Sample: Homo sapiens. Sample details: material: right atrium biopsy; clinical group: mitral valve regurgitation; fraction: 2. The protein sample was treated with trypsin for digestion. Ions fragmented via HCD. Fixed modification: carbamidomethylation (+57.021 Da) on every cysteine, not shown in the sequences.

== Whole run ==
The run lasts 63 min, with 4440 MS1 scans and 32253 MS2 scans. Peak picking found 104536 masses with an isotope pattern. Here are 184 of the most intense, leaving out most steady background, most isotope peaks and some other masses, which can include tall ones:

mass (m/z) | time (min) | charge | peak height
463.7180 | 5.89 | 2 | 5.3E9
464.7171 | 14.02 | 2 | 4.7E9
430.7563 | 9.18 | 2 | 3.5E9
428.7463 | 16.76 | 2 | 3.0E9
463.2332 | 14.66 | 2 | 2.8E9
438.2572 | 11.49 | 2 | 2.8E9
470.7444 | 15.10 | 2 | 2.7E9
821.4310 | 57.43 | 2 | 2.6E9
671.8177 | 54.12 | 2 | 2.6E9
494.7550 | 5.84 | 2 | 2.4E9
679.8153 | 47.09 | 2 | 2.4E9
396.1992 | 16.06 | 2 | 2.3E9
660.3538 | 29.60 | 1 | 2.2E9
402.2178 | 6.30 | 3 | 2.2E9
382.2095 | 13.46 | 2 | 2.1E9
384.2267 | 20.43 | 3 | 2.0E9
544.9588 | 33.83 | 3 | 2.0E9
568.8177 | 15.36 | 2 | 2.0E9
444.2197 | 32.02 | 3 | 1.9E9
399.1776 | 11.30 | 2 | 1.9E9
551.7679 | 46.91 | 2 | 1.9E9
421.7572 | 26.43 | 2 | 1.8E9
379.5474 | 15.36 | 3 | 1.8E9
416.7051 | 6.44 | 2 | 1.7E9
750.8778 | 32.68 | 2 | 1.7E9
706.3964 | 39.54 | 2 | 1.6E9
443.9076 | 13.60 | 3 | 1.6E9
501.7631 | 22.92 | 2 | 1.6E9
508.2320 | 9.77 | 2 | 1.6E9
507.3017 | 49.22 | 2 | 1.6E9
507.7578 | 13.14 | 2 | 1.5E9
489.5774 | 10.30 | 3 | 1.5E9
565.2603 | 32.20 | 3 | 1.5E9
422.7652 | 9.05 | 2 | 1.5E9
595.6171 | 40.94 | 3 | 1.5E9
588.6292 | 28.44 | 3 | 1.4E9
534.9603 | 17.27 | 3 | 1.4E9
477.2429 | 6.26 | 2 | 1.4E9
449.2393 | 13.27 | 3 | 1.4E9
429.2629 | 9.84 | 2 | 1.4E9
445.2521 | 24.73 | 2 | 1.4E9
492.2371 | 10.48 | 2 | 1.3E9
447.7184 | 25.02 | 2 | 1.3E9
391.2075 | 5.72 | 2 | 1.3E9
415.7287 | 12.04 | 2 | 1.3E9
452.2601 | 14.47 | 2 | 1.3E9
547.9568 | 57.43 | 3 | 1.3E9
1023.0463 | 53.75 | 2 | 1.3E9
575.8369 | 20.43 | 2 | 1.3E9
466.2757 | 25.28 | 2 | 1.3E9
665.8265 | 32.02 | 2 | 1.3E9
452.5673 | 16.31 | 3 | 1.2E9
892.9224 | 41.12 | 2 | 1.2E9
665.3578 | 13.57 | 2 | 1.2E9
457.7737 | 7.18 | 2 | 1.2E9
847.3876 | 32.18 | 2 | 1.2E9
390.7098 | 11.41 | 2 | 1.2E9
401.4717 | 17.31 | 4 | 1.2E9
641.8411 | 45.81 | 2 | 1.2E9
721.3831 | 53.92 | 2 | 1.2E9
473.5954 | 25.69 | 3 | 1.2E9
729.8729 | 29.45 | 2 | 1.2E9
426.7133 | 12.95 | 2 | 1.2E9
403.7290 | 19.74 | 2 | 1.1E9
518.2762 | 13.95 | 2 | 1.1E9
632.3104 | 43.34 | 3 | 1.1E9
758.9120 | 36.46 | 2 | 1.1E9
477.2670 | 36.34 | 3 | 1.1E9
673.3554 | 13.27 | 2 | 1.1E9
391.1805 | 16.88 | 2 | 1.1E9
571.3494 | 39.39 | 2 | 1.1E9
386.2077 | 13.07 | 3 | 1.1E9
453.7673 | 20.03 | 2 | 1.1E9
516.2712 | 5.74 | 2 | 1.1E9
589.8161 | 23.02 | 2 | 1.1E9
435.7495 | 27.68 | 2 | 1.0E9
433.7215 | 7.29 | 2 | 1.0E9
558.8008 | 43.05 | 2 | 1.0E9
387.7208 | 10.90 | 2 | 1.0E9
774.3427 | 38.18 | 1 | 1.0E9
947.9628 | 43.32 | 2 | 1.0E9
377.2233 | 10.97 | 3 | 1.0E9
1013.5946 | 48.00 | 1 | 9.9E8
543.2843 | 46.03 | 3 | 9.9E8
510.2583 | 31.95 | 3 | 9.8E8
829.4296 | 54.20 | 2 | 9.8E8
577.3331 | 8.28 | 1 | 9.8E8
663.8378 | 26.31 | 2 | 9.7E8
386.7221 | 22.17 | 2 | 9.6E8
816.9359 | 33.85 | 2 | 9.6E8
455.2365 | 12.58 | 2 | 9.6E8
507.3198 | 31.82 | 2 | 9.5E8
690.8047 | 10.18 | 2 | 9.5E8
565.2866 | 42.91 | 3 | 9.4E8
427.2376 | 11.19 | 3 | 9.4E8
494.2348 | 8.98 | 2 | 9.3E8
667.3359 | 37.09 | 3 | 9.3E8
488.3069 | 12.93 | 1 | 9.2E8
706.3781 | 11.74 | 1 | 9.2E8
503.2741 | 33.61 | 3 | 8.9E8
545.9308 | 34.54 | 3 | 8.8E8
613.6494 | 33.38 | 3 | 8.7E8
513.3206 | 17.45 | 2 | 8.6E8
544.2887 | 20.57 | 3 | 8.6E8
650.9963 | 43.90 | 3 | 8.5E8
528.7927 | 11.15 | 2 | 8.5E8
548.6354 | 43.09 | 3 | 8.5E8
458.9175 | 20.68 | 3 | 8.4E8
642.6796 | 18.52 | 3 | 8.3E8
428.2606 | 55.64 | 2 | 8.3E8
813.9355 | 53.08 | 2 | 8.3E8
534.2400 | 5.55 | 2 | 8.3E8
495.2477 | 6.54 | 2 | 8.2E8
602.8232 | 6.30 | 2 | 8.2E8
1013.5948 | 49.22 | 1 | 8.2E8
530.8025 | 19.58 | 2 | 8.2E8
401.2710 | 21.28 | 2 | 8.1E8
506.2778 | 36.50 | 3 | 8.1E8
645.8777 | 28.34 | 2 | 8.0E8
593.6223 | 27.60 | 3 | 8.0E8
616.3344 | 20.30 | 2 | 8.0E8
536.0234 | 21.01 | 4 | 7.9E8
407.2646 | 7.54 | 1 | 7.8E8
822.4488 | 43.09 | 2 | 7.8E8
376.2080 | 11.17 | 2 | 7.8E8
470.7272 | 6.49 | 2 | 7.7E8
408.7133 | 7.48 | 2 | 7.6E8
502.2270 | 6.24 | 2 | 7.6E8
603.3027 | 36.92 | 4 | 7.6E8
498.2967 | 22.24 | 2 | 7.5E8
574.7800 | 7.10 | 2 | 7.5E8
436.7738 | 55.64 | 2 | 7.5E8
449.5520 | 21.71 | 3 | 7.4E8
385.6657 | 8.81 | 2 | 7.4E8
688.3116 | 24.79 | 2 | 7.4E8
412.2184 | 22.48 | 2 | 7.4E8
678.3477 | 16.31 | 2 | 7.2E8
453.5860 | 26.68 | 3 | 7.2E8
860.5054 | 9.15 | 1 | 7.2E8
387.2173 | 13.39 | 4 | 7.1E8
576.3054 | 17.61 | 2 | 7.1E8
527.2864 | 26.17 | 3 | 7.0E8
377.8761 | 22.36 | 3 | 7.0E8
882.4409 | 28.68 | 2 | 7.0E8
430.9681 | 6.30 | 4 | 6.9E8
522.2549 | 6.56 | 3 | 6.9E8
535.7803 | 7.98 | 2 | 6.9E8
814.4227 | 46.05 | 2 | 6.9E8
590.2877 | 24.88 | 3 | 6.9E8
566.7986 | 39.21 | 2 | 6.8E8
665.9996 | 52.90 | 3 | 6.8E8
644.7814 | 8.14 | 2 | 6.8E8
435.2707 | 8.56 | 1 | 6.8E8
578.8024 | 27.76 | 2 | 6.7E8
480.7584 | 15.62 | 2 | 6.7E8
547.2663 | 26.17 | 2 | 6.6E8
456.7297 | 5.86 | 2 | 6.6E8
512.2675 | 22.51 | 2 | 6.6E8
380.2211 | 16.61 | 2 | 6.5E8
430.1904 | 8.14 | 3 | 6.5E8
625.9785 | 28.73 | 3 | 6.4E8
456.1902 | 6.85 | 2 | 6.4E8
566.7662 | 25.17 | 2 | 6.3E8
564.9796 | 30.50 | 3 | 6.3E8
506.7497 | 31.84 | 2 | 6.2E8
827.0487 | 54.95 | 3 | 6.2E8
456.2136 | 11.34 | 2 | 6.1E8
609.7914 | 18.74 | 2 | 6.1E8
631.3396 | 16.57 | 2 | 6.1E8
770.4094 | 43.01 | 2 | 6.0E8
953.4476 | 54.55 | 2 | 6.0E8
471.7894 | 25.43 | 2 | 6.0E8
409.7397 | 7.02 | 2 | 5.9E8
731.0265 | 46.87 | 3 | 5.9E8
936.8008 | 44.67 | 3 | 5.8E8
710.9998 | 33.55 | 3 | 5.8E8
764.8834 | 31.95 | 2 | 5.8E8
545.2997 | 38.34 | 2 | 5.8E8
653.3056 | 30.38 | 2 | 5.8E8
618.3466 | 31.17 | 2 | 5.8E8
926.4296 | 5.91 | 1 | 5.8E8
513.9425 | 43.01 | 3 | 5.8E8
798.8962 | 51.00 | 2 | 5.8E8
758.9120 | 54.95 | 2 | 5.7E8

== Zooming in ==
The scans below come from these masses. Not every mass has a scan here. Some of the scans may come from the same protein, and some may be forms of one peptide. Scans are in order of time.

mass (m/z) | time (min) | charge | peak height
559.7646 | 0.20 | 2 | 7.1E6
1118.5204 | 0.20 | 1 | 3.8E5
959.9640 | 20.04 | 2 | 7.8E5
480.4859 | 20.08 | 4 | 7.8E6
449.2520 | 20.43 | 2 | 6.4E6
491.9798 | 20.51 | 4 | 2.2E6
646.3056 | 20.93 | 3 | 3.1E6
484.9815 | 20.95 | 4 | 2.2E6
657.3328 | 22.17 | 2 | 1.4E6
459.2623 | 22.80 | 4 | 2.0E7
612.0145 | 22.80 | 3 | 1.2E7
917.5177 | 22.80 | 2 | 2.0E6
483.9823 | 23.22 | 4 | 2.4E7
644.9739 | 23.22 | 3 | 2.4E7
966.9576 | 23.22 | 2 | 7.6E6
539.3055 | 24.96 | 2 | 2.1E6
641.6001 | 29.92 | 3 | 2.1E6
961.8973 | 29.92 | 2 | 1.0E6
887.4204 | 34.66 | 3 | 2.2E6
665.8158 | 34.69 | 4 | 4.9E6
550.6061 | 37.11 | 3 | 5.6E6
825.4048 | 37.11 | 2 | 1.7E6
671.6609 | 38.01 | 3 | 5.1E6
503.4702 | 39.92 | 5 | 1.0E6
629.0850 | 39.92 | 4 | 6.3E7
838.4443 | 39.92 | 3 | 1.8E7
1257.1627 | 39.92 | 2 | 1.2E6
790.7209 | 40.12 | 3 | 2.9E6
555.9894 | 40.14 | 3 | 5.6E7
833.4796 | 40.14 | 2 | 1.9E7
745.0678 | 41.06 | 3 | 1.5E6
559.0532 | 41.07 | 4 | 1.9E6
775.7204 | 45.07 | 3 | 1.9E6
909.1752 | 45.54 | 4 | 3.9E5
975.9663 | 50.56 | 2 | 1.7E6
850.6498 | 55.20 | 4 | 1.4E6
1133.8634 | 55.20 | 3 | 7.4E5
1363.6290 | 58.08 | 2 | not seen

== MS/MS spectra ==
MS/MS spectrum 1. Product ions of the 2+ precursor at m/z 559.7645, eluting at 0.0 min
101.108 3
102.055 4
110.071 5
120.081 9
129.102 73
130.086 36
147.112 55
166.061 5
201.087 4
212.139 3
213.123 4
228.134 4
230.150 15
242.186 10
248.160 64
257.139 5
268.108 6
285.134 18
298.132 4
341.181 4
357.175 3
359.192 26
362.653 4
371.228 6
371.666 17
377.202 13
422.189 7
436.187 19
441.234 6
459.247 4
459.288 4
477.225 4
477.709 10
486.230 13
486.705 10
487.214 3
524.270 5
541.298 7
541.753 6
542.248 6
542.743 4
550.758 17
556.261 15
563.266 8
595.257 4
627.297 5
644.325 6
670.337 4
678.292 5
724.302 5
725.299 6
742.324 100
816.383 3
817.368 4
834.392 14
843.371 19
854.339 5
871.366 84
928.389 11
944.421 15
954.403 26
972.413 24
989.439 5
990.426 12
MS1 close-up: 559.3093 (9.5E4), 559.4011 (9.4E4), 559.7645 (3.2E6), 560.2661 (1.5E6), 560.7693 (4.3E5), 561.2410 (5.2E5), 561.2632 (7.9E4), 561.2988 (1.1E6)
Interpreted peaks:
y1: 147.11
y2: 248.16
y3: 377.20
y5: 563.27
y6: 678.29
y7: 834.39
y8^2: 486.23
b2: 285.13
b3: 441.23
b4: 556.26
b5: 627.30
b6: 742.32
b6^2: 371.67
b7: 871.37
b7^2: 436.19
b8: 972.41
b8^2: 486.71
y1-H2O: 129.10
y1-NH3: 130.09
y2-H2O: 230.15
y3-H2O: 359.19
y7-H2O: 816.38
y7-NH3: 817.37
y8-H2O^2: 477.23
b6-NH3: 725.30
b7-NH3: 854.34
b8-H2O: 954.40
b8-H2O^2: 477.71
a2: 257.14
a7: 843.37
a8: 944.42
p-H2O^2: 550.76
imm. K: 101.11
imm. E: 102.06
imm. H: 110.07
imm. F: 120.08
Match: FHRDADETK, 99%
From: Spectrin alpha chain, non-erythrocytic 1 (SPTAN1, Q13813)

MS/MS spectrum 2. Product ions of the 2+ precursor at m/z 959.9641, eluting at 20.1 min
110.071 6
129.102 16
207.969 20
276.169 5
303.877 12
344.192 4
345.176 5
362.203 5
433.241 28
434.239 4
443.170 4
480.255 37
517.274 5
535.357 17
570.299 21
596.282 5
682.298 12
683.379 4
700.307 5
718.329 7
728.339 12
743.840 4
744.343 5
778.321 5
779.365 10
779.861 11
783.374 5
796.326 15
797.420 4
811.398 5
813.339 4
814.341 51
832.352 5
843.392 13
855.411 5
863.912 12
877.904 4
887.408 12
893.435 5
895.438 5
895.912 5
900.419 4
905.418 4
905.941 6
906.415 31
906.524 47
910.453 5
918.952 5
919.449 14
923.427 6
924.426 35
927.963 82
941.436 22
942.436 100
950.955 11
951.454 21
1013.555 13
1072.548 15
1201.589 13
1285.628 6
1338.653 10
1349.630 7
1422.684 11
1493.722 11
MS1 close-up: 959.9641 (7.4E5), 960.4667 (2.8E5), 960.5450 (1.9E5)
Interpreted peaks:
y3: 362.20
y4: 433.24
y5: 570.30
y6: 683.38
y7: 797.42
y9: 1072.55
y10: 1201.59
y11: 1338.65
y15^2: 895.91
b2: 276.17
b4: 434.24
b6: 718.33
b11: 1349.63
b12^2: 743.84
b13^2: 779.37
b14^2: 843.39
y1-H2O: 129.10
y3-H2O: 344.19
y3-NH3: 345.18
y15-CH4SO^2: 863.91
y15-NH3^2: 887.41
b5-CH4SO: 517.27
b7-CH4SO: 783.37
b11-CH4SO: 1285.63
b12-CH4SO: 1422.68
b13-CH4SO: 1493.72
b15-H2O^2: 877.90
p-CH4SO^2: 927.96
p-H2O^2: 950.96
p-NH3^2: 951.45
internal SAM(ox)H: 443.17
imm. H: 110.07
b12^2 iso1: 744.34
b13^2 iso1: 779.86
Match: KFSAM(ox)HEFQNLHAQSK, 99%
From: Glycogen [starch] synthase, muscle (GYS1, P13807)

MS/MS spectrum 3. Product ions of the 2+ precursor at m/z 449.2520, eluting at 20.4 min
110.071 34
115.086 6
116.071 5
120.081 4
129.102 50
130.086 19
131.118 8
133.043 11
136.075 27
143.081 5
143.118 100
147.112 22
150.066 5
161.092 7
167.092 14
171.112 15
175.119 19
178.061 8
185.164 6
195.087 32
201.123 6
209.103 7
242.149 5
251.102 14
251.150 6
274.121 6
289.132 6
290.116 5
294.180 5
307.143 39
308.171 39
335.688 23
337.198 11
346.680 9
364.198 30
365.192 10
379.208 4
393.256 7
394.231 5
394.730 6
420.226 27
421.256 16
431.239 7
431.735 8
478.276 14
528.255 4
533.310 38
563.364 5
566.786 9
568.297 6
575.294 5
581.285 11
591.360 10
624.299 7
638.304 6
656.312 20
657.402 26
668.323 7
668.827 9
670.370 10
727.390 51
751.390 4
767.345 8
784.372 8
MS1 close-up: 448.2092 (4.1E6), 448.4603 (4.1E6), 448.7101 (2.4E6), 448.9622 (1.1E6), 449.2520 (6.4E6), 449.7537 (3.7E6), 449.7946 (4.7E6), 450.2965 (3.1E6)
Interpreted peaks:
y1: 147.11
y2: 307.14
y3: 420.23
y4: 533.31
y5: 670.37
y5^2: 335.69
y6: 727.39
y6^2: 364.20
b2: 171.11
b4: 365.19
b5: 478.28
b6: 591.36
b7: 751.39
y1-H2O: 129.10
y1-NH3: 130.09
y2-H2O: 289.13
y2-NH3: 290.12
a2: 143.12
a4: 337.20
a6: 563.36
internal GH-CO: 167.09
internal GH: 195.09
internal HL: 251.15
internal LC: 274.12
internal IGH: 308.17
internal IGHL: 421.26
imm. H: 110.07
imm. C(cam): 133.04
Match: GIGHLLCK, 99%
From: D-glutamate cyclase, mitochondrial (DGLUCY, Q7Z3D6)

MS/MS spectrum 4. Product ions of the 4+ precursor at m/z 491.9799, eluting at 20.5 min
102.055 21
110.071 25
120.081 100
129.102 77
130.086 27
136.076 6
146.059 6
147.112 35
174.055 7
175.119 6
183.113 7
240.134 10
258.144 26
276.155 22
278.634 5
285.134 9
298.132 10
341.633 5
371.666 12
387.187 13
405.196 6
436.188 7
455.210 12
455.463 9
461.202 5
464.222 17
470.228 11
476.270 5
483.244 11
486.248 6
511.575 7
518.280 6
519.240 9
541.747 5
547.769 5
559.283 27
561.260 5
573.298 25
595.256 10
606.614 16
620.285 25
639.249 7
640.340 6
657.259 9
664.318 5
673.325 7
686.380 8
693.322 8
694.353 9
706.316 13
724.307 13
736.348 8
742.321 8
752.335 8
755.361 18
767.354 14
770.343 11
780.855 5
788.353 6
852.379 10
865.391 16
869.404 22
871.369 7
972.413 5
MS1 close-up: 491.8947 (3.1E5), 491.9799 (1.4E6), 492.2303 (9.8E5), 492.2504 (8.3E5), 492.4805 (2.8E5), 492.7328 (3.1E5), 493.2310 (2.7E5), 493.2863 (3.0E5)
Relative to scan 1, this peptide measures about 846.38 Da heavier. Shared peaks include that scan's b2, b6, b6^2, b7, b7^2, b8 and y1.
Interpreted peaks:
y1: 147.11
y2: 276.16
y3: 405.20
y4: 518.28
y5: 736.35
y6: 865.39
y8^2: 547.77
y14^3: 606.61
y14^4: 455.21
b2: 285.13
b4^2: 278.63
b6: 742.32
b6^2: 371.67
b7: 871.37
b7^2: 436.19
b8: 972.41
b11^2: 724.31
b12^2: 780.86
y1-H2O: 129.10
y1-NH3: 130.09
y2-H2O: 258.14
y3-H2O: 387.19
b9-H2O^2: 541.75
internal EW(diox)I: 461.20
imm. E: 102.06
imm. H: 110.07
imm. F: 120.08
y14^4 iso1: 455.46
Match: FHRDADETKEW(diox)IEEK, 90%
From: Spectrin alpha chain, non-erythrocytic 1 (SPTAN1, Q13813)

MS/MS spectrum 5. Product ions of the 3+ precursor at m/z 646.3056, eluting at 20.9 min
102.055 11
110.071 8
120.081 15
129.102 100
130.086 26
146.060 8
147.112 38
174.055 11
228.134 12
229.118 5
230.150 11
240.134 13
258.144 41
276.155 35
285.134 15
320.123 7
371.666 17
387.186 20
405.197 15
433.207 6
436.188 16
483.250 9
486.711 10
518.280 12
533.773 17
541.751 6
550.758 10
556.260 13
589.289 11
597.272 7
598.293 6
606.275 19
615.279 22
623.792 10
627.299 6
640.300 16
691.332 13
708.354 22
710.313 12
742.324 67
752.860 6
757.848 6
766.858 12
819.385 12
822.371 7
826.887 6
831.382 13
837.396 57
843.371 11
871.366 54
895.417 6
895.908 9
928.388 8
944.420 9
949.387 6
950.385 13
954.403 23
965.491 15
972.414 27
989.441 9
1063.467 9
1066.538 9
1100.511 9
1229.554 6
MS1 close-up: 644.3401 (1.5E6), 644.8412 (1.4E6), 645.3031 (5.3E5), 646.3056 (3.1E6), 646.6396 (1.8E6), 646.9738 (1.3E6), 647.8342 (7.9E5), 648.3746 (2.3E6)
Against scan 4, this peptide measures about 28.00 Da lighter. The peaks in common include that scan's b6^2, b7, b7^2, b8, y1, y2, y3 and y4. Moved by the same mass, divided by the ion's charge: scan 4's b11^2 to 710.31, b12^2 to 766.86, y5 to 708.35, y6 to 837.40, y8^2 to 533.77.
Interpreted peaks:
y1: 147.11
y2: 276.16
y3: 405.20
y4: 518.28
y5: 708.35
y6: 837.40
y7: 965.49
y7^2: 483.25
y8: 1066.54
y8^2: 533.77
y9^2: 598.29
y11^2: 691.33
y13^2: 826.89
y14^2: 895.42
b2: 285.13
b4: 556.26
b5: 627.30
b6: 742.32
b6^2: 371.67
b7: 871.37
b7^2: 436.19
b8: 972.41
b8^2: 486.71
b9: 1100.51
b9^2: 550.76
b10: 1229.55
b10^2: 615.28
b11^2: 710.31
b12^2: 766.86
b13^2: 831.38
b14^2: 895.91
y1-H2O: 129.10
y1-NH3: 130.09
y2-H2O: 258.14
y3-H2O: 387.19
y6-H2O: 819.39
y9-H2O^2: 589.29
b8-H2O: 954.40
b9-H2O^2: 541.75
b10-H2O^2: 606.28
b12-H2O^2: 757.85
b13-H2O^2: 822.37
a7: 843.37
a8: 944.42
p-H2O^3: 640.30
internal TK: 230.15
internal EW(kyn): 320.12
internal EW(kyn)I: 433.21
imm. E: 102.06
imm. H: 110.07
imm. F: 120.08
Match: FHRDADETKEW(kyn)IEEK, 90%
From: Spectrin alpha chain, non-erythrocytic 1 (SPTAN1, Q13813)

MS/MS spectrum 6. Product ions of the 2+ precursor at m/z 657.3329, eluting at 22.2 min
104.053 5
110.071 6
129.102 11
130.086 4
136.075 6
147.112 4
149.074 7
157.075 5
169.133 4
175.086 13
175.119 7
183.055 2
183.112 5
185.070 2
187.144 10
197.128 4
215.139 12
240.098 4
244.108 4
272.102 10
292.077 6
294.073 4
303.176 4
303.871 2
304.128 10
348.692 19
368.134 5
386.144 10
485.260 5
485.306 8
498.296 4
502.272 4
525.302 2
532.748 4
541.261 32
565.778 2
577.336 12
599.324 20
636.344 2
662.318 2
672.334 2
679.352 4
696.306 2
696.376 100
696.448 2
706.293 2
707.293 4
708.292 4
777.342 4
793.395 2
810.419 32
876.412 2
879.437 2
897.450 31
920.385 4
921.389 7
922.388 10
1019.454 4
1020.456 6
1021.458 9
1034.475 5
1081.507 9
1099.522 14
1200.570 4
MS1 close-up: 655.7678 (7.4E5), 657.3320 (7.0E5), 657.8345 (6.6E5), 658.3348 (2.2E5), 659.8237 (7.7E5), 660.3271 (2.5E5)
Interpreted peaks:
y1: 175.12
y3: 303.18
y5: 502.27
y6: 599.32
y7: 696.38
y7^2: 348.69
y8: 810.42
y9: 897.45
y10: 1099.52
y11: 1200.57
b2: 215.14
y7-NH3: 679.35
y8-NH3: 793.40
y9-H2O: 879.44
y10-H2O: 1081.51
y10-H2O^2: 541.26
b2-H2O: 197.13
a2: 187.14
internal TW(ox): 304.13
Match: ITW(ox)SNPPAQGAR, 90%
From: Aspartate aminotransferase, cytoplasmic (GOT1, P17174)

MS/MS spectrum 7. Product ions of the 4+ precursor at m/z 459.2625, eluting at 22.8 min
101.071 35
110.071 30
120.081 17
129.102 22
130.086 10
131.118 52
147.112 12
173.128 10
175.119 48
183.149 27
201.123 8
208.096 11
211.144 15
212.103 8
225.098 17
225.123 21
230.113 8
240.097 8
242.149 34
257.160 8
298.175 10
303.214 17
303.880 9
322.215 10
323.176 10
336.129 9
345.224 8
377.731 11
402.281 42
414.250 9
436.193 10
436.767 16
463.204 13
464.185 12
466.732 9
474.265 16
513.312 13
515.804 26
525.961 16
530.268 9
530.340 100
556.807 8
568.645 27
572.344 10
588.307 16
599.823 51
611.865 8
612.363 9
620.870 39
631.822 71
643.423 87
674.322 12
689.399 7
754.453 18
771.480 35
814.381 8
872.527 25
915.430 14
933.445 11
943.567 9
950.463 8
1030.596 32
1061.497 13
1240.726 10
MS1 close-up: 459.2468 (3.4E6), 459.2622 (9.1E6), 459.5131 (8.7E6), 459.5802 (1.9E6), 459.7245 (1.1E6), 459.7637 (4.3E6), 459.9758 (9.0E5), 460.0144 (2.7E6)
Interpreted peaks:
y1: 175.12
y2: 303.21
y3: 402.28
y4: 530.34
y5: 643.42
y5^2: 322.22
y6: 771.48
y7: 872.53
y7^2: 436.77
y8: 943.57
y9: 1030.60
y9^2: 515.80
y10^2: 572.34
y11: 1240.73
y11^2: 620.87
y11^3: 414.25
y12^2: 689.40
b2: 242.15
y4-NH3: 513.31
y4-NH3^2: 257.16
y6-NH3: 754.45
y6-NH3^2: 377.73
y11-H2O^2: 611.87
y11-NH3^2: 612.36
b2-NH3: 225.12
b6-NH3: 674.32
internal LS-CO: 173.13
internal PL-CO: 183.15
internal LS: 201.12
internal PL: 211.14
internal TQ-H2O: 212.10
internal SH: 225.10
internal TQ: 230.11
internal PLS: 298.18
imm. Q: 101.07
imm. H: 110.07
Match: LQQSHPLSATQIQVKR, 99%
From: Spectrin alpha chain, non-erythrocytic 1 (SPTAN1, Q13813)

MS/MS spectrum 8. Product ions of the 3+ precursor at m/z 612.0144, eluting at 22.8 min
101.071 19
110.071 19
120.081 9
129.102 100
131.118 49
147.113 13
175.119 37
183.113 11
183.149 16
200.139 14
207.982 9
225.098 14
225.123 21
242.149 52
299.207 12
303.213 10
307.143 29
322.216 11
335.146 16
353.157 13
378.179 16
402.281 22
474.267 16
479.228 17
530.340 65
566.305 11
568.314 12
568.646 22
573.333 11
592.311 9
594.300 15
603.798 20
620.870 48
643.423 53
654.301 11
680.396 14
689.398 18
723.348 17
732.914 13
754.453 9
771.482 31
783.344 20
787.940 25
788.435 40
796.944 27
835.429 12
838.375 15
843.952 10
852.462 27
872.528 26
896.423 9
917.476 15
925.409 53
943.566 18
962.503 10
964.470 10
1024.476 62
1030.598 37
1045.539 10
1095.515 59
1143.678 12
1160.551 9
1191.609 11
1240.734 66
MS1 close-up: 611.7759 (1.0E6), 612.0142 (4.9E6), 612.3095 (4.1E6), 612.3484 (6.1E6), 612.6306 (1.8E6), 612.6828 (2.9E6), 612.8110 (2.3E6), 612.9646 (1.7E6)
The same neutral mass as scan 7, in a different charge state and at about the same time. Recurring here: that scan's y5^2, y6, y7, y8, y9, y11, y11^2 and y12^2.
Interpreted peaks:
y1: 175.12
y2: 303.21
y3: 402.28
y4: 530.34
y5: 643.42
y5^2: 322.22
y6: 771.48
y7: 872.53
y8: 943.57
y9: 1030.60
y10: 1143.68
y11: 1240.73
y11^2: 620.87
y12^2: 689.40
y13^2: 732.91
y14^2: 796.94
b2: 242.15
b5: 594.30
b9: 962.50
b11: 1191.61
y6-NH3: 754.45
y12-H2O^2: 680.40
y14-H2O^2: 787.94
y14-NH3^2: 788.44
y15-NH3^2: 852.46
b2-NH3: 225.12
b10-H2O: 1045.54
a5: 566.31
internal SH: 225.10
internal QSH-H2O: 335.15
internal QSH: 353.16
imm. Q: 101.07
imm. H: 110.07
Match: LQQSHPLSATQIQVKR, 99%
From: Spectrin alpha chain, non-erythrocytic 1 (SPTAN1, Q13813)

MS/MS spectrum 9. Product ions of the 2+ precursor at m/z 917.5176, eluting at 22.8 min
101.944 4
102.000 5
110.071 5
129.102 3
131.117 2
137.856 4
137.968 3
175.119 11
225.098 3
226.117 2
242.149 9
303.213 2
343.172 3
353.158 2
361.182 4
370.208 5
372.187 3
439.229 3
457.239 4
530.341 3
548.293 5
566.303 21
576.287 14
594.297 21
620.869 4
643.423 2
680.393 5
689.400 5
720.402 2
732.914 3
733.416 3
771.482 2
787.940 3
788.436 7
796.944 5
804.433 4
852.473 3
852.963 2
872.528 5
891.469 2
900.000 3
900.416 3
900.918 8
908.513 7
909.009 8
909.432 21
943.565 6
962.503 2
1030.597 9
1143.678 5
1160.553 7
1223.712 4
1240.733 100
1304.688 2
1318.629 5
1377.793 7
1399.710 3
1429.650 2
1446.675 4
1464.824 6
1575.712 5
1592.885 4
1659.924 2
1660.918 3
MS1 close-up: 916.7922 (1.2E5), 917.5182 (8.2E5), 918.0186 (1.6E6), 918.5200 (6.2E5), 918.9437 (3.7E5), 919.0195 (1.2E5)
The same neutral mass as scan 7, at another charge and at about the same time. The peaks in common include that scan's y5, y6, y7, y8, y9, y11, y11^2 and y12^2.
Interpreted peaks:
y1: 175.12
y2: 303.21
y4: 530.34
y5: 643.42
y6: 771.48
y7: 872.53
y8: 943.57
y9: 1030.60
y10: 1143.68
y11: 1240.73
y11^2: 620.87
y12: 1377.79
y12^2: 689.40
y13: 1464.82
y13^2: 732.91
y14: 1592.89
y14^2: 796.94
b2: 242.15
b3: 370.21
b4: 457.24
b5: 594.30
b7: 804.43
b8: 891.47
b9: 962.50
b12: 1304.69
b15: 1659.92
y11-NH3: 1223.71
y12-H2O^2: 680.39
y14-H2O^2: 787.94
y14-NH3^2: 788.44
b4-H2O: 439.23
b5-H2O: 576.29
a5: 566.30
p-H2O^2: 908.51
p-NH3^2: 909.01
internal SH: 225.10
internal QSH: 353.16
imm. H: 110.07
y13^2 iso1: 733.42
b15 iso1: 1660.92
Match: LQQSHPLSATQIQVKR, 99%
From: Spectrin alpha chain, non-erythrocytic 1 (SPTAN1, Q13813)

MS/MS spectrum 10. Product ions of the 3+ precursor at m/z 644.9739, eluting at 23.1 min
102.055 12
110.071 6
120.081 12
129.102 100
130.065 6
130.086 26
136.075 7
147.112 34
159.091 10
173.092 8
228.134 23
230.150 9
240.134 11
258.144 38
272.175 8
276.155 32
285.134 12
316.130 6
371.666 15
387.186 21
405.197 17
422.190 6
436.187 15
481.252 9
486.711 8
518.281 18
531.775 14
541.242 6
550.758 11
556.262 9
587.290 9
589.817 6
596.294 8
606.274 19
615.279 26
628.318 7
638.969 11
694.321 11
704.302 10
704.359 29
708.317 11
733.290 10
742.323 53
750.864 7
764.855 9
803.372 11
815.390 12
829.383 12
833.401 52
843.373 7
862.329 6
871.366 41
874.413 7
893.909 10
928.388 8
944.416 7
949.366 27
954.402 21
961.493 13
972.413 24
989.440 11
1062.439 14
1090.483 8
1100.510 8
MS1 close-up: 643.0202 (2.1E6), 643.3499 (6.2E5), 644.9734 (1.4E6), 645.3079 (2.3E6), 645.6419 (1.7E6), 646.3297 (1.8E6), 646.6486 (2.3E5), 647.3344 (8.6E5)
Compared with scan 5, this peptide measures about 4.00 Da lighter. Recurring here: that scan's b8^2, b9, b9^2, b10^2, y1, y2, y3 and y4. Shifted by that mass, divided by the ion's charge: that scan's b11^2 to 708.32, b12^2 to 764.86, b13^2 to 829.38, b14^2 to 893.91, y5 to 704.36.
Interpreted peaks:
y1: 147.11
y2: 276.16
y3: 405.20
y4: 518.28
y5: 704.36
y6: 833.40
y7: 961.49
y7^2: 481.25
y8^2: 531.78
y9^2: 596.29
b2: 285.13
b4: 556.26
b6: 742.32
b6^2: 371.67
b7: 871.37
b7^2: 436.19
b8: 972.41
b8^2: 486.71
b9: 1100.51
b9^2: 550.76
b10^2: 615.28
b11^2: 708.32
b12^2: 764.86
b13^2: 829.38
b14^2: 893.91
y1-H2O: 129.10
y1-NH3: 130.09
y2-H2O: 258.14
y3-H2O: 387.19
y6-H2O: 815.39
y9-H2O^2: 587.29
b8-H2O: 954.40
b10-H2O^2: 606.27
a7: 843.37
a8: 944.42
p-H2O^3: 638.97
internal TK: 230.15
internal EW: 316.13
imm. E: 102.06
imm. H: 110.07
imm. F: 120.08
imm. W: 159.09
Match: FHRDADETKEWIEEK, 99%
From: Spectrin alpha chain, non-erythrocytic 1 (SPTAN1, Q13813)

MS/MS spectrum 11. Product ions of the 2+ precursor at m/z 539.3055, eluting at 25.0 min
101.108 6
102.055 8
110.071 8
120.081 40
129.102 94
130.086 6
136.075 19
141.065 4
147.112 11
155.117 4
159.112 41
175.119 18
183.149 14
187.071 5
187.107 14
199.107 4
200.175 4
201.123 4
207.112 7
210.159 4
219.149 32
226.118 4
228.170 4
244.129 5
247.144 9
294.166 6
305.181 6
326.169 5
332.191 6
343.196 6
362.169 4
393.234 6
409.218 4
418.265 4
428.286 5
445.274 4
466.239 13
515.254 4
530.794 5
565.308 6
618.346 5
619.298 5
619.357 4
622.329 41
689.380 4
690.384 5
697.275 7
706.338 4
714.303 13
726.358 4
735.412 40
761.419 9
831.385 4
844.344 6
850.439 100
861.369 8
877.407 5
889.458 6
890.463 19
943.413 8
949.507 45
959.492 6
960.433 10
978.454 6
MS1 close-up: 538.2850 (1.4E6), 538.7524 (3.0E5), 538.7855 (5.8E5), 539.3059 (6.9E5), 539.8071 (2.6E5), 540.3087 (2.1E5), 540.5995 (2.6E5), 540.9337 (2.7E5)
Interpreted peaks:
y1: 175.12
y3: 409.22
y4: 466.24
y5: 565.31
y6: 622.33
y7: 735.41
y8: 850.44
y9: 949.51
b2: 228.17
b3: 343.20
b2-H2O: 210.16
b3-NH3: 326.17
a1: 101.11
a2: 200.18
p-NH3^2: 530.79
imm. Y: 136.08
Match: KVN(deam)LGVGAYR, 99%
From: Aspartate aminotransferase, cytoplasmic (GOT1, P17174)

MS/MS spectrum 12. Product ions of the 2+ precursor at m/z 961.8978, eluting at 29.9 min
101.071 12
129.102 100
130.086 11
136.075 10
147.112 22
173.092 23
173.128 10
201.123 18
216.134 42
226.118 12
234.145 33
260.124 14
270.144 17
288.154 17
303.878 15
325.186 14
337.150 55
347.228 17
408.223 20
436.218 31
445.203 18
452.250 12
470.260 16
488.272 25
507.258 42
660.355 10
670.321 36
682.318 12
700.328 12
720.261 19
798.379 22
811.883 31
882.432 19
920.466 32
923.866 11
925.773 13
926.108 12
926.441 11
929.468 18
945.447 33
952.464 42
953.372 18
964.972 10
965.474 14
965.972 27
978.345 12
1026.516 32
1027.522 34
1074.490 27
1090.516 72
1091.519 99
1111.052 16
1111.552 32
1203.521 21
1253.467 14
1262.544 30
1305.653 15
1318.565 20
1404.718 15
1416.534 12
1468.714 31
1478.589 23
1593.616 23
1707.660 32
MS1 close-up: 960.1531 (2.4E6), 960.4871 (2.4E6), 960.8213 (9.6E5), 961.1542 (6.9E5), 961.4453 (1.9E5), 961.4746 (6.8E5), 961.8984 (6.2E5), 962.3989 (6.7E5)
Interpreted peaks:
y1: 147.11
y2: 234.15
y3: 347.23
y4: 507.26
y5: 670.32
y6: 798.38
y7: 945.45
y8: 1074.49
y10: 1318.57
y11: 1478.59
y12: 1593.62
y13: 1707.66
b2: 216.13
b4: 445.20
b6: 720.26
b8: 978.35
b10: 1253.47
b11: 1416.53
y1-H2O: 129.10
y1-NH3: 130.09
imm. Q: 101.07
imm. Y: 136.08
Match: SKNDCDEEFQYCLSK, 99%
From: Group XIIA secretory phospholipase A2 (PLA2G12A, Q9BZM1)

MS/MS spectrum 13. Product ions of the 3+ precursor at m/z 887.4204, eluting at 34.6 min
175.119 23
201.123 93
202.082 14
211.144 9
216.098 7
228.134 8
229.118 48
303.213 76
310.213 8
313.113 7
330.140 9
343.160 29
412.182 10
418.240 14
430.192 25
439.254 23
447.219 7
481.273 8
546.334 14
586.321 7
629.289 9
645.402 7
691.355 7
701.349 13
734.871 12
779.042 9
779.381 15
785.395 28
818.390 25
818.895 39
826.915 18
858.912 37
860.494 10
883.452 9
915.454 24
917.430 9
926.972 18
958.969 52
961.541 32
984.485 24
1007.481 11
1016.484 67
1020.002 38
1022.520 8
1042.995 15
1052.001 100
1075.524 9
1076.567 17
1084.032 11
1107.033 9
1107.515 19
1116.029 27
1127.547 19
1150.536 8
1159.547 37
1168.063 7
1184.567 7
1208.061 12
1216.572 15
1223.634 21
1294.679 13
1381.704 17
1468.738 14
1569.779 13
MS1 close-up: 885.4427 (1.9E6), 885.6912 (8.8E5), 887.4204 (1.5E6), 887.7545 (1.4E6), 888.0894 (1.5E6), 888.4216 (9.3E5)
Interpreted peaks:
y1: 175.12
y2: 303.21
y3: 418.24
y4: 546.33
y5: 645.40
y7: 860.49
y8: 961.54
y8^2: 481.27
y9: 1076.57
y10: 1223.63
y11: 1294.68
y12: 1381.70
y12^2: 691.36
y13: 1468.74
y13^2: 734.87
y14: 1569.78
y14^2: 785.40
y15^2: 858.91
y16^2: 915.45
y17^2: 958.97
y18^2: 1016.48
y19^2: 1052.00
y20^2: 1116.03
y21^2: 1159.55
y22^2: 1216.57
b2: 229.12
b3: 343.16
b4: 430.19
b6: 629.29
y15-CH4SO^2: 826.92
y16-CH4SO^2: 883.45
y17-CH4SO^2: 926.97
y18-CH4SO^2: 984.49
y18-H2O^2: 1007.48
y19-CH4SO^2: 1020.00
y19-H2O^2: 1043.00
y20-CH4SO^2: 1084.03
y20-H2O^2: 1107.03
y20-NH3^2: 1107.52
y21-CH4SO^2: 1127.55
y21-H2O^2: 1150.54
y22-CH4SO^2: 1184.57
y22-NH3^2: 1208.06
b4-H2O: 412.18
a2: 201.12
internal NS: 202.08
internal SQ: 216.10
internal LN: 228.13
internal NSQ: 330.14
Match: DLNSQADSLM(ox)TSSAFDTSQVKDKR, 99%
From: Spectrin alpha chain, non-erythrocytic 1 (SPTAN1, Q13813)

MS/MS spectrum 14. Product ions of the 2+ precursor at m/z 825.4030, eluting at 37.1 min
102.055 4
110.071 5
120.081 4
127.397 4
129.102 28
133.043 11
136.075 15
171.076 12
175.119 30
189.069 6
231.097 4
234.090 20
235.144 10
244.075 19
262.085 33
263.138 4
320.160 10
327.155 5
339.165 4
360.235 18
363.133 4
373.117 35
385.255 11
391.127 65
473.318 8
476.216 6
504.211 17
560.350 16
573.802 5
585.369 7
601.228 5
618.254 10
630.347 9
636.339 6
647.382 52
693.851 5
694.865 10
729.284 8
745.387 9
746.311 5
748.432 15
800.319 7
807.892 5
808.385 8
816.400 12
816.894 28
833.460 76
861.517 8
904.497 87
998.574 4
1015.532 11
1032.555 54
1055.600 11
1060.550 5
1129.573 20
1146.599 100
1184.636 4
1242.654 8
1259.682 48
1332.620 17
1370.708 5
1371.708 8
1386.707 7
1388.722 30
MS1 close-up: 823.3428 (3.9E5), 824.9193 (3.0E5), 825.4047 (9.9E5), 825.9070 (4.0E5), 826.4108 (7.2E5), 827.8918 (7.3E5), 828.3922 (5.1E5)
Interpreted peaks:
y1: 175.12
y3: 360.24
y4: 473.32
y5: 560.35
y6: 647.38
y7: 833.46
y8: 904.50
y9: 1032.56
y10: 1146.60
y10^2: 573.80
y11: 1259.68
y11^2: 630.35
y12: 1388.72
y12^2: 694.87
y13^2: 745.39
b2: 262.09
b3: 391.13
b4: 504.21
b5: 618.25
b6: 746.31
y9-NH3: 1015.53
y10-NH3: 1129.57
y11-NH3: 1242.65
y12-H2O: 1370.71
y12-NH3: 1371.71
b2-H2O: 244.08
b3-H2O: 373.12
b5-NH3: 601.23
b6-NH3: 729.28
b7-NH3: 800.32
a1: 133.04
a2: 234.09
a3: 363.13
a4: 476.22
p-H2O^2: 816.40
p-NH3^2: 816.89
internal TE: 231.10
imm. E: 102.06
Match: CTELNQAWSSLGKR, 99%
From: Spectrin alpha chain, non-erythrocytic 1 (SPTAN1, Q13813)

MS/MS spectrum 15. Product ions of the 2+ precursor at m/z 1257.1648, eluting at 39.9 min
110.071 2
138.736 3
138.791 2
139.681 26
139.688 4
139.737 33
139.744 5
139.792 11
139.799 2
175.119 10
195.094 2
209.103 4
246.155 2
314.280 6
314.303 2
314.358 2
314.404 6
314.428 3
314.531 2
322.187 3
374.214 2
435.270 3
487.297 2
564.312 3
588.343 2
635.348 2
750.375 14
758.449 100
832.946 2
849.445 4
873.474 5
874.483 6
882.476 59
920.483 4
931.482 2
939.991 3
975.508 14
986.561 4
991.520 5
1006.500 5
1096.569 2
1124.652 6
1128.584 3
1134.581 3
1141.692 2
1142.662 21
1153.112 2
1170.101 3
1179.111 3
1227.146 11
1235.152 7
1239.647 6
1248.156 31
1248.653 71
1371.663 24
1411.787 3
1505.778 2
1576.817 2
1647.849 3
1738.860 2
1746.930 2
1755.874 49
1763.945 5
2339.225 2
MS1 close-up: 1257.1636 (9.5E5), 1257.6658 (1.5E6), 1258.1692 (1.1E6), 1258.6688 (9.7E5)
Interpreted peaks:
y1: 175.12
y2: 246.16
y3: 374.21
y4: 487.30
y5: 588.34
y7: 758.45
y8: 873.47
y9: 986.56
y10: 1142.66
y15^2: 832.95
y16: 1763.95
y16^2: 882.48
y17^2: 939.99
y18^2: 975.51
y20^2: 1096.57
y21^2: 1153.11
b2: 209.10
b3: 322.19
b4: 435.27
b5: 564.31
b6: 635.35
b7: 750.38
b8: 849.45
b9: 920.48
b10: 991.52
b11: 1128.58
b13: 1371.66
b16: 1755.87
b21^2: 1134.58
b22^2: 1170.10
y10-H2O: 1124.65
y13-NH3: 1505.78
y14-NH3: 1576.82
y15-NH3: 1647.85
y16-NH3: 1746.93
y17-NH3^2: 931.48
b16-NH3: 1738.86
p-H2O^2: 1248.16
p-NH3^2: 1248.65
imm. H: 110.07
Match: HALLEADVAAHQDRIDGITIQAR, 99%
From: Spectrin alpha chain, non-erythrocytic 1 (SPTAN1, Q13813)

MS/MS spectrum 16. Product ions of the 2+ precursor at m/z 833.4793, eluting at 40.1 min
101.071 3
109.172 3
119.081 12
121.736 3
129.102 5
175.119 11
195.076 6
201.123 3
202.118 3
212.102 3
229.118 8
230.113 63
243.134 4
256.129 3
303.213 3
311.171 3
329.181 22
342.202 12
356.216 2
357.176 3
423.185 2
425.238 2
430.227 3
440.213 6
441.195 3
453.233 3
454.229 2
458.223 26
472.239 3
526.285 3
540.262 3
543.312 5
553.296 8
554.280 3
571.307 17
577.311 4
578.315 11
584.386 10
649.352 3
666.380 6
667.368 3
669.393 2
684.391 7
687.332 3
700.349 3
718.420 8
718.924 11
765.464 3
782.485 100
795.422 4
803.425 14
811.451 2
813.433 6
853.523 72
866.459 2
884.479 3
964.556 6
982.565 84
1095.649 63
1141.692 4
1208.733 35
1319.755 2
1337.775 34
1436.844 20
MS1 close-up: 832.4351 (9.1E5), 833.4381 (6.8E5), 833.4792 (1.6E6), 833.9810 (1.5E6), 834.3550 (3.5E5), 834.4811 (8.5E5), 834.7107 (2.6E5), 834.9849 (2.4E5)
Interpreted peaks:
y1: 175.12
y2: 303.21
y5: 584.39
y7: 782.49
y8: 853.52
y9: 982.57
y10: 1095.65
y11: 1208.73
y12: 1337.78
y12^2: 669.39
y13: 1436.84
y13^2: 718.92
b2: 230.11
b3: 329.18
b4: 458.22
b5: 571.31
b6: 684.39
b7: 813.43
y7-NH3: 765.46
y9-H2O: 964.56
y12-H2O: 1319.76
b2-H2O: 212.10
b3-H2O: 311.17
b4-H2O: 440.21
b4-NH3: 441.20
b5-H2O: 553.30
b5-NH3: 554.28
b6-H2O: 666.38
b6-NH3: 667.37
b7-H2O: 795.42
b8-H2O: 866.46
a2: 202.12
a4: 430.23
a5: 543.31
internal VE-CO: 201.12
internal VE: 229.12
internal EL: 243.13
internal VEL: 342.20
internal ELL: 356.22
internal QVE: 357.18
imm. Q: 101.07
Match: TQVELLEAPTPALKR, 99%
From: Glycogen [starch] synthase, muscle (GYS1, P13807)

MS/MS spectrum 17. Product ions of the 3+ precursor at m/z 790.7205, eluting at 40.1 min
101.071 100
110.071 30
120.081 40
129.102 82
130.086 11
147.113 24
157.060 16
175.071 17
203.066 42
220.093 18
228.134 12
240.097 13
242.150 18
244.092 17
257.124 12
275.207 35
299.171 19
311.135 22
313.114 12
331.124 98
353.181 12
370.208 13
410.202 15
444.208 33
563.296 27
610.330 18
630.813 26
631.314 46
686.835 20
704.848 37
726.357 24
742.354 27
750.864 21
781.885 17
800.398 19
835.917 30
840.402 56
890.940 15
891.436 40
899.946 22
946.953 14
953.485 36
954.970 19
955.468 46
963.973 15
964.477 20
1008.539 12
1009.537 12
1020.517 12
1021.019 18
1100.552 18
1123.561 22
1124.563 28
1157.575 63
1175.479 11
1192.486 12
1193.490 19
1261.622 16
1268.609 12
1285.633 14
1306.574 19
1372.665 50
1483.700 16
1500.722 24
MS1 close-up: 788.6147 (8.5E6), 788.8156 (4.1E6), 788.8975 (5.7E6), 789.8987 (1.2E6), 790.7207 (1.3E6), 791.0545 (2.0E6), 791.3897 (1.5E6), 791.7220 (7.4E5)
Interpreted peaks:
y1: 147.11
y2: 275.21
y4: 563.30
y5: 726.36
y6: 840.40
y7: 953.49
y8: 1100.55
y9: 1157.58
y10: 1285.63
y11: 1372.67
y11^2: 686.84
y12: 1500.72
y12^2: 750.86
y13^2: 800.40
y14^2: 835.92
y15^2: 899.95
y16^2: 963.97
y17^2: 1020.52
b2: 203.07
b3: 331.12
b4: 444.21
y1-H2O: 129.10
y1-NH3: 130.09
y10-NH3: 1268.61
y12-NH3: 1483.70
y12-NH3^2: 742.35
y15-H2O^2: 890.94
y15-NH3^2: 891.44
y16-H2O^2: 954.97
y16-NH3^2: 955.47
b3-H2O: 313.11
a2: 175.07
internal VQ: 228.13
internal QL: 242.15
internal DQ: 244.09
internal QQ: 257.12
internal QAV: 299.17
internal QLQ: 370.21
imm. Q: 101.07
imm. F: 120.08
y16^2 iso1: 964.48
y17^2 iso1: 1021.02
Match: SDQLQQAVQSQGFINYCQKK, 99%
From: Protein transport protein Sec31A (SEC31A, O94979)

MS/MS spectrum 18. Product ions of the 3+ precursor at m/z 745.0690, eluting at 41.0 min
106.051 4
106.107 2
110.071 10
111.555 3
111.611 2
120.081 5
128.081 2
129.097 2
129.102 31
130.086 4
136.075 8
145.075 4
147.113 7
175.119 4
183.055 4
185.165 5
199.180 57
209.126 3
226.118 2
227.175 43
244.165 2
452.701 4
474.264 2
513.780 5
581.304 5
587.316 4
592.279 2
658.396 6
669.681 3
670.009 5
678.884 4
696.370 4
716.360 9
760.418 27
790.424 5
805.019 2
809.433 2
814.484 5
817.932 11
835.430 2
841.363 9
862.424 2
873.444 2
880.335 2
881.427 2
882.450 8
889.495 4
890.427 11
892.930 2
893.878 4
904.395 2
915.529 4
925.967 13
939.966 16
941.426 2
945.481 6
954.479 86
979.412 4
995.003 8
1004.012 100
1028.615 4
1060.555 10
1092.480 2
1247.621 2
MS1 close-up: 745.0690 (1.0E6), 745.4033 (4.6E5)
Interpreted peaks:
y1: 147.11
y5: 658.40
y7: 814.48
y8: 915.53
y9: 1028.62
y12^2: 678.88
y13^2: 760.42
y14^2: 817.93
y15^2: 882.45
y16^2: 925.97
y17^2: 954.48
y18^2: 1004.01
y18^3: 669.68
y19^2: 1060.56
b2: 227.18
y1-H2O: 129.10
y1-NH3: 130.09
y15-H2O^2: 873.44
y17-H2O^2: 945.48
y18-H2O^2: 995.00
a2: 199.18
imm. Y: 136.08
y18^3 iso1: 670.01
Match: LLVGSEDYGRDLTGVQNLRK, 99%
From: Spectrin alpha chain, non-erythrocytic 1 (SPTAN1, Q13813)

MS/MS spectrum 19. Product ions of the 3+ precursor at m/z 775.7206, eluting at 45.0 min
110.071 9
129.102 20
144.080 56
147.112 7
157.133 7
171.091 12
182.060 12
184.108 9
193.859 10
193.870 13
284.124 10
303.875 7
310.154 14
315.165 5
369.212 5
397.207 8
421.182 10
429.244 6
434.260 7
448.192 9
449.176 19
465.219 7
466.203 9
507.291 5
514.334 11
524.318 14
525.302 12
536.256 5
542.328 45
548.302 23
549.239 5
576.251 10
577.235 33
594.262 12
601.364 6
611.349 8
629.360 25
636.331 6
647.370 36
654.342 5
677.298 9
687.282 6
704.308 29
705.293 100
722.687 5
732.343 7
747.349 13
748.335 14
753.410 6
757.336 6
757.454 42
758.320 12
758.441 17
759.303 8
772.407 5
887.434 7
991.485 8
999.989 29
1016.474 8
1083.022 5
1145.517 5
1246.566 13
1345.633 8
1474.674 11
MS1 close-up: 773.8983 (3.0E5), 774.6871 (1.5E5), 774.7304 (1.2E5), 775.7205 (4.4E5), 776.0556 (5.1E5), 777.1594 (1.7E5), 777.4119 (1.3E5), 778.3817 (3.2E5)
Interpreted peaks: no ion series assigned
Match: no reliable match

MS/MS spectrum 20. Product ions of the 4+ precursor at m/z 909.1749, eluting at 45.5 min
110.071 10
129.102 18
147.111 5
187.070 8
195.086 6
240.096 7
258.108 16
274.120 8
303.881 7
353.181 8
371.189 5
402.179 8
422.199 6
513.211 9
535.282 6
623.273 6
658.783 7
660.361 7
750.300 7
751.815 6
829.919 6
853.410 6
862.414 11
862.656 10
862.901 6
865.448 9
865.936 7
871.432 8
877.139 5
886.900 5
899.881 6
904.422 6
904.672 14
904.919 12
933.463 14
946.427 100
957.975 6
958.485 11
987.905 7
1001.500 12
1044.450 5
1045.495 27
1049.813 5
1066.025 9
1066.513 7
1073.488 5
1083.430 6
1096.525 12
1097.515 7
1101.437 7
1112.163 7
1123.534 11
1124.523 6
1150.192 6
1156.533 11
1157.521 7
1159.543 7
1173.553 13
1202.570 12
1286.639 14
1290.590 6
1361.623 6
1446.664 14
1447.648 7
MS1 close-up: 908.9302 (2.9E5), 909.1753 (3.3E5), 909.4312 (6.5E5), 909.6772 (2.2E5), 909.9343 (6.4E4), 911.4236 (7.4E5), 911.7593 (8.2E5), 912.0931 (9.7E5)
Interpreted peaks:
y1: 147.11
y5: 660.36
y7: 862.41
y8: 933.46
y9: 1096.53
y11: 1290.59
y12: 1361.62
y15^2: 829.92
y16^2: 865.45
y18^2: 957.98
y19^2: 1001.50
y20^2: 1066.03
y21^2: 1123.53
y23^2: 1202.57
y29^3: 1049.81
y30^3: 1073.49
b2: 187.07
b6: 623.27
b10: 1101.44
b12^2: 658.78
b14^2: 751.82
b19^2: 987.91
b20^2: 1044.45
y1-H2O: 129.10
b10-H2O: 1083.43
p-H2O^4: 904.42
p-NH3^4: 904.67
imm. H: 110.07
p-NH3^4 iso1: 904.92
Match: GEIDAHEDSFKSADESGQALLAAGHYASDEVREK picked at isotope +1, 99%
From: Spectrin alpha chain, non-erythrocytic 1 (SPTAN1, Q13813)

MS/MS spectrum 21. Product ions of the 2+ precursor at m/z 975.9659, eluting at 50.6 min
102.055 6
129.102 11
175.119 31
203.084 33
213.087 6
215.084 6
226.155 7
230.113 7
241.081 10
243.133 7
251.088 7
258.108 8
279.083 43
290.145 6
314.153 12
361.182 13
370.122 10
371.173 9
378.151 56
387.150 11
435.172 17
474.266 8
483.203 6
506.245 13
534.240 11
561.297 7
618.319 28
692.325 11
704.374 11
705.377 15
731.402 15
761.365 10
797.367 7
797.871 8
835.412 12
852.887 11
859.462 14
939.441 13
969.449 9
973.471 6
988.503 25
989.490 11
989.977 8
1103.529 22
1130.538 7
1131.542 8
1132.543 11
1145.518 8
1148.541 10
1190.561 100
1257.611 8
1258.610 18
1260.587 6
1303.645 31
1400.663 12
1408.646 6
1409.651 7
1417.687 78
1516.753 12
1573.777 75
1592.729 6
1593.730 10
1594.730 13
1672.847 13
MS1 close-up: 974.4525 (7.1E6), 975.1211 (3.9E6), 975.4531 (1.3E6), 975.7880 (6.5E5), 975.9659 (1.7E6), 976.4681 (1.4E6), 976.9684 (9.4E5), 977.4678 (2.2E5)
Interpreted peaks:
y1: 175.12
y2: 290.15
y3: 361.18
y4: 474.27
y5: 561.30
y6: 618.32
y7: 731.40
y8: 859.46
y9: 988.50
y10: 1103.53
y11: 1190.56
y12: 1303.65
y13: 1417.69
y14: 1516.75
y15: 1573.78
y16: 1672.85
b2: 279.08
b3: 378.15
b4: 435.17
b5: 534.24
b7: 761.37
y13-NH3: 1400.66
b2-CH4SO: 215.08
b3-CH4SO: 314.15
b4-CH4SO: 371.17
a2: 251.09
a5: 506.25
internal EQ-CO: 230.11
internal EQ: 258.11
imm. E: 102.06
Match: M(ox)MVGVNISDEQLGSIADR, 55%; else MM(ox)VGVNISDEQLGSIADR, 45%
From: Calcineurin B homologous protein 1 (CHP1, Q99653)

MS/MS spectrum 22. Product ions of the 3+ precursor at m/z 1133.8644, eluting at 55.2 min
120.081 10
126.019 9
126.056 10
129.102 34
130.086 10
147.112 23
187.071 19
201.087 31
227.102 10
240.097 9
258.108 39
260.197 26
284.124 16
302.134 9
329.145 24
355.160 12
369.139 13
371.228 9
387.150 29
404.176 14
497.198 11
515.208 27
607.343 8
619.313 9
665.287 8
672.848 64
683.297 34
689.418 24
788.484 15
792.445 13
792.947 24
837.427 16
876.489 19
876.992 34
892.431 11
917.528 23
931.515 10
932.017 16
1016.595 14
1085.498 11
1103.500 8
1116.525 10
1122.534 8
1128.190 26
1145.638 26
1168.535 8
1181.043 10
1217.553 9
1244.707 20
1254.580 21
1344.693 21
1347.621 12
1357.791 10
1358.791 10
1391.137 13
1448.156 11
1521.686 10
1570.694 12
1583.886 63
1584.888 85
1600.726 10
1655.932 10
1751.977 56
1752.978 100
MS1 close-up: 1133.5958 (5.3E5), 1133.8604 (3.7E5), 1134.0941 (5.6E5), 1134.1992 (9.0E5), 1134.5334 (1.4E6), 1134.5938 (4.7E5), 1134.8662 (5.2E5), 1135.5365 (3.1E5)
Interpreted peaks:
y1: 147.11
y2: 260.20
y11: 1344.69
y11^2: 672.85
y14^2: 837.43
y19^2: 1116.53
y20^2: 1181.04
y21^2: 1254.58
y22^2: 1347.62
y23^2: 1391.14
y24^2: 1448.16
y25^2: 1521.69
y27^2: 1600.73
b6: 619.31
b8: 892.43
b10: 1168.54
b27^2: 1570.69
y1-H2O: 129.10
y1-NH3: 130.09
y3-H2O: 371.23
p-NH3^3: 1128.19
imm. F: 120.08
Match: KASAFNSWFENAEEDLTDPVRCNSLEEIK, 90%
From: Spectrin alpha chain, non-erythrocytic 1 (SPTAN1, Q13813)

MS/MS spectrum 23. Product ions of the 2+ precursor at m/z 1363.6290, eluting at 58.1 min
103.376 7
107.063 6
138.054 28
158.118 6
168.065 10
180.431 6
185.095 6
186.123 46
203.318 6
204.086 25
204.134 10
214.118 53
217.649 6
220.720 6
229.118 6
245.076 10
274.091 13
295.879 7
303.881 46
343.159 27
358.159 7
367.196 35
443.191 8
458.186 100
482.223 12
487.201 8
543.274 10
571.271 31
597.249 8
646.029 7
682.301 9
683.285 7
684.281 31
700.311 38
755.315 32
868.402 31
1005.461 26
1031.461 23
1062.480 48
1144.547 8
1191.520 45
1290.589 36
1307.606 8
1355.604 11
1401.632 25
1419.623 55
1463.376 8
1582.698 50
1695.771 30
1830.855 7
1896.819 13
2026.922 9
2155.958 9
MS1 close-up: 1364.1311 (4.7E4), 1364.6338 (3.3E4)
Interpreted peaks:
y2: 204.13
y3: 367.20
y4: 482.22
y5: 597.25
y6: 684.28
y7: 755.32
y8: 868.40
y9: 1005.46
y10: 1062.48
y11: 1191.52
y12: 1290.59
y13: 1419.62
y14: 1582.70
y15: 1695.77
y17: 2026.92
y18: 2155.96
b2: 214.12
b3: 343.16
b4: 458.19
b5: 571.27
b6: 700.31
b8: 1031.46
b9: 1144.55
b10: 1307.61
y13-H2O: 1401.63
y16-NH3: 1896.82
b6-H2O: 682.30
b6-NH3: 683.29
a2: 186.12
a5: 543.27
internal VE: 229.12
internal ED: 245.08
internal EDI: 358.16
internal EDIE: 487.20
Match: NVEDIELW(diox)LYEVEGHLASDDYGK, 90%
From: Spectrin alpha chain, non-erythrocytic 1 (SPTAN1, Q13813)

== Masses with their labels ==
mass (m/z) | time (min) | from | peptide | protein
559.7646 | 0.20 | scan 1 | FHRDADETK | SPTAN1
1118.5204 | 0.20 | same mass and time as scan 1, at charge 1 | FHRDADETK | SPTAN1
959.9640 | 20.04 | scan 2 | KFSAM(ox)HEFQNLHAQSK | GYS1
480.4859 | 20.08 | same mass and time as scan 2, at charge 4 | KFSAM(ox)HEFQNLHAQSK | GYS1
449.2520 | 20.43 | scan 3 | GIGHLLCK | DGLUCY
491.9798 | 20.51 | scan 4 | FHRDADETKEW(diox)IEEK | SPTAN1
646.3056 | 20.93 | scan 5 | FHRDADETKEW(kyn)IEEK | SPTAN1
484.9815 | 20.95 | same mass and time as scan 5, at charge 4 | FHRDADETKEW(kyn)IEEK | SPTAN1
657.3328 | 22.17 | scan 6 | ITW(ox)SNPPAQGAR | GOT1
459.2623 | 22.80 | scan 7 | LQQSHPLSATQIQVKR | SPTAN1
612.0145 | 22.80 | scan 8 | LQQSHPLSATQIQVKR | SPTAN1
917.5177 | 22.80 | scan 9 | LQQSHPLSATQIQVKR | SPTAN1
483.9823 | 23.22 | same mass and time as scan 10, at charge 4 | FHRDADETKEWIEEK | SPTAN1
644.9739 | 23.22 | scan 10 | FHRDADETKEWIEEK | SPTAN1
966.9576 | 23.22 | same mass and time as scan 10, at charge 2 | FHRDADETKEWIEEK | SPTAN1
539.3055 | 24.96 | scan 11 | KVN(deam)LGVGAYR | GOT1
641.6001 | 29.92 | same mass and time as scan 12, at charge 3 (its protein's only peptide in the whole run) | SKNDCDEEFQYCLSK | PLA2G12A (rests on one peptide)
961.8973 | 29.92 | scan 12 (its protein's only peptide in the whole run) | SKNDCDEEFQYCLSK | PLA2G12A (rests on one peptide)
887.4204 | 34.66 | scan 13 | DLNSQADSLM(ox)TSSAFDTSQVKDKR | SPTAN1
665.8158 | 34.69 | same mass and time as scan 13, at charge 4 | DLNSQADSLM(ox)TSSAFDTSQVKDKR | SPTAN1
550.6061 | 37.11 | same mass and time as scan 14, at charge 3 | CTELNQAWSSLGKR | SPTAN1
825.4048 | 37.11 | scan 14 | CTELNQAWSSLGKR | SPTAN1
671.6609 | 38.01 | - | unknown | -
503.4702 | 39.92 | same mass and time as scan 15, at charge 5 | HALLEADVAAHQDRIDGITIQAR | SPTAN1
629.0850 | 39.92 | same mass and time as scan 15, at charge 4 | HALLEADVAAHQDRIDGITIQAR | SPTAN1
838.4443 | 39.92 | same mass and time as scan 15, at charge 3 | HALLEADVAAHQDRIDGITIQAR | SPTAN1
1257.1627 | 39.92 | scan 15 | HALLEADVAAHQDRIDGITIQAR | SPTAN1
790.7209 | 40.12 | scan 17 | SDQLQQAVQSQGFINYCQKK | SEC31A
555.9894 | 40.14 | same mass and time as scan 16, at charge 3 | TQVELLEAPTPALKR | GYS1
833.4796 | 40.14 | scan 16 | TQVELLEAPTPALKR | GYS1
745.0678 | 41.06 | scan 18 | LLVGSEDYGRDLTGVQNLRK | SPTAN1
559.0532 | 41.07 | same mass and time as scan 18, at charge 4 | LLVGSEDYGRDLTGVQNLRK | SPTAN1
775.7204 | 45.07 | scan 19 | unknown | -
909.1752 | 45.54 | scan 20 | GEIDAHEDSFKSADESGQALLAAGHYASDEVREK picked at isotope +1 | SPTAN1
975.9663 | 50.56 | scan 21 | M(ox)MVGVNISDEQLGSIADR (site uncertain) | CHP1
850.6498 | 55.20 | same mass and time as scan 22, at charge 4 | KASAFNSWFENAEEDLTDPVRCNSLEEIK | SPTAN1
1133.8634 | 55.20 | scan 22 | KASAFNSWFENAEEDLTDPVRCNSLEEIK | SPTAN1
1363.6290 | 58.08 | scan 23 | NVEDIELW(diox)LYEVEGHLASDDYGK | SPTAN1

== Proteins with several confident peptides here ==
- Scans 1, 4, 5, 7, 8, 9, 10, 13, 14, 15, 18, 20, 22 and 23: 10 peptides of Spectrin alpha chain, non-erythrocytic 1 (SPTAN1, Q13813). These scans cover residues 321-336, 408-441, 686-708, 720-742, 1238-1252, 1314-1327, 1716-1739, 1785-1804 and 2099-2127 of its 2472 residues.
- Scans 2 and 16: 2 peptides of Glycogen [starch] synthase, muscle (GYS1, P13807). These scans cover residues 75-89 and 286-301 of its 737 residues.
- Scans 6 and 11: 2 peptides of Aspartate aminotransferase, cytoplasmic (GOT1, P17174). These scans cover residues 33-42 and 294-305 of its 413 residues.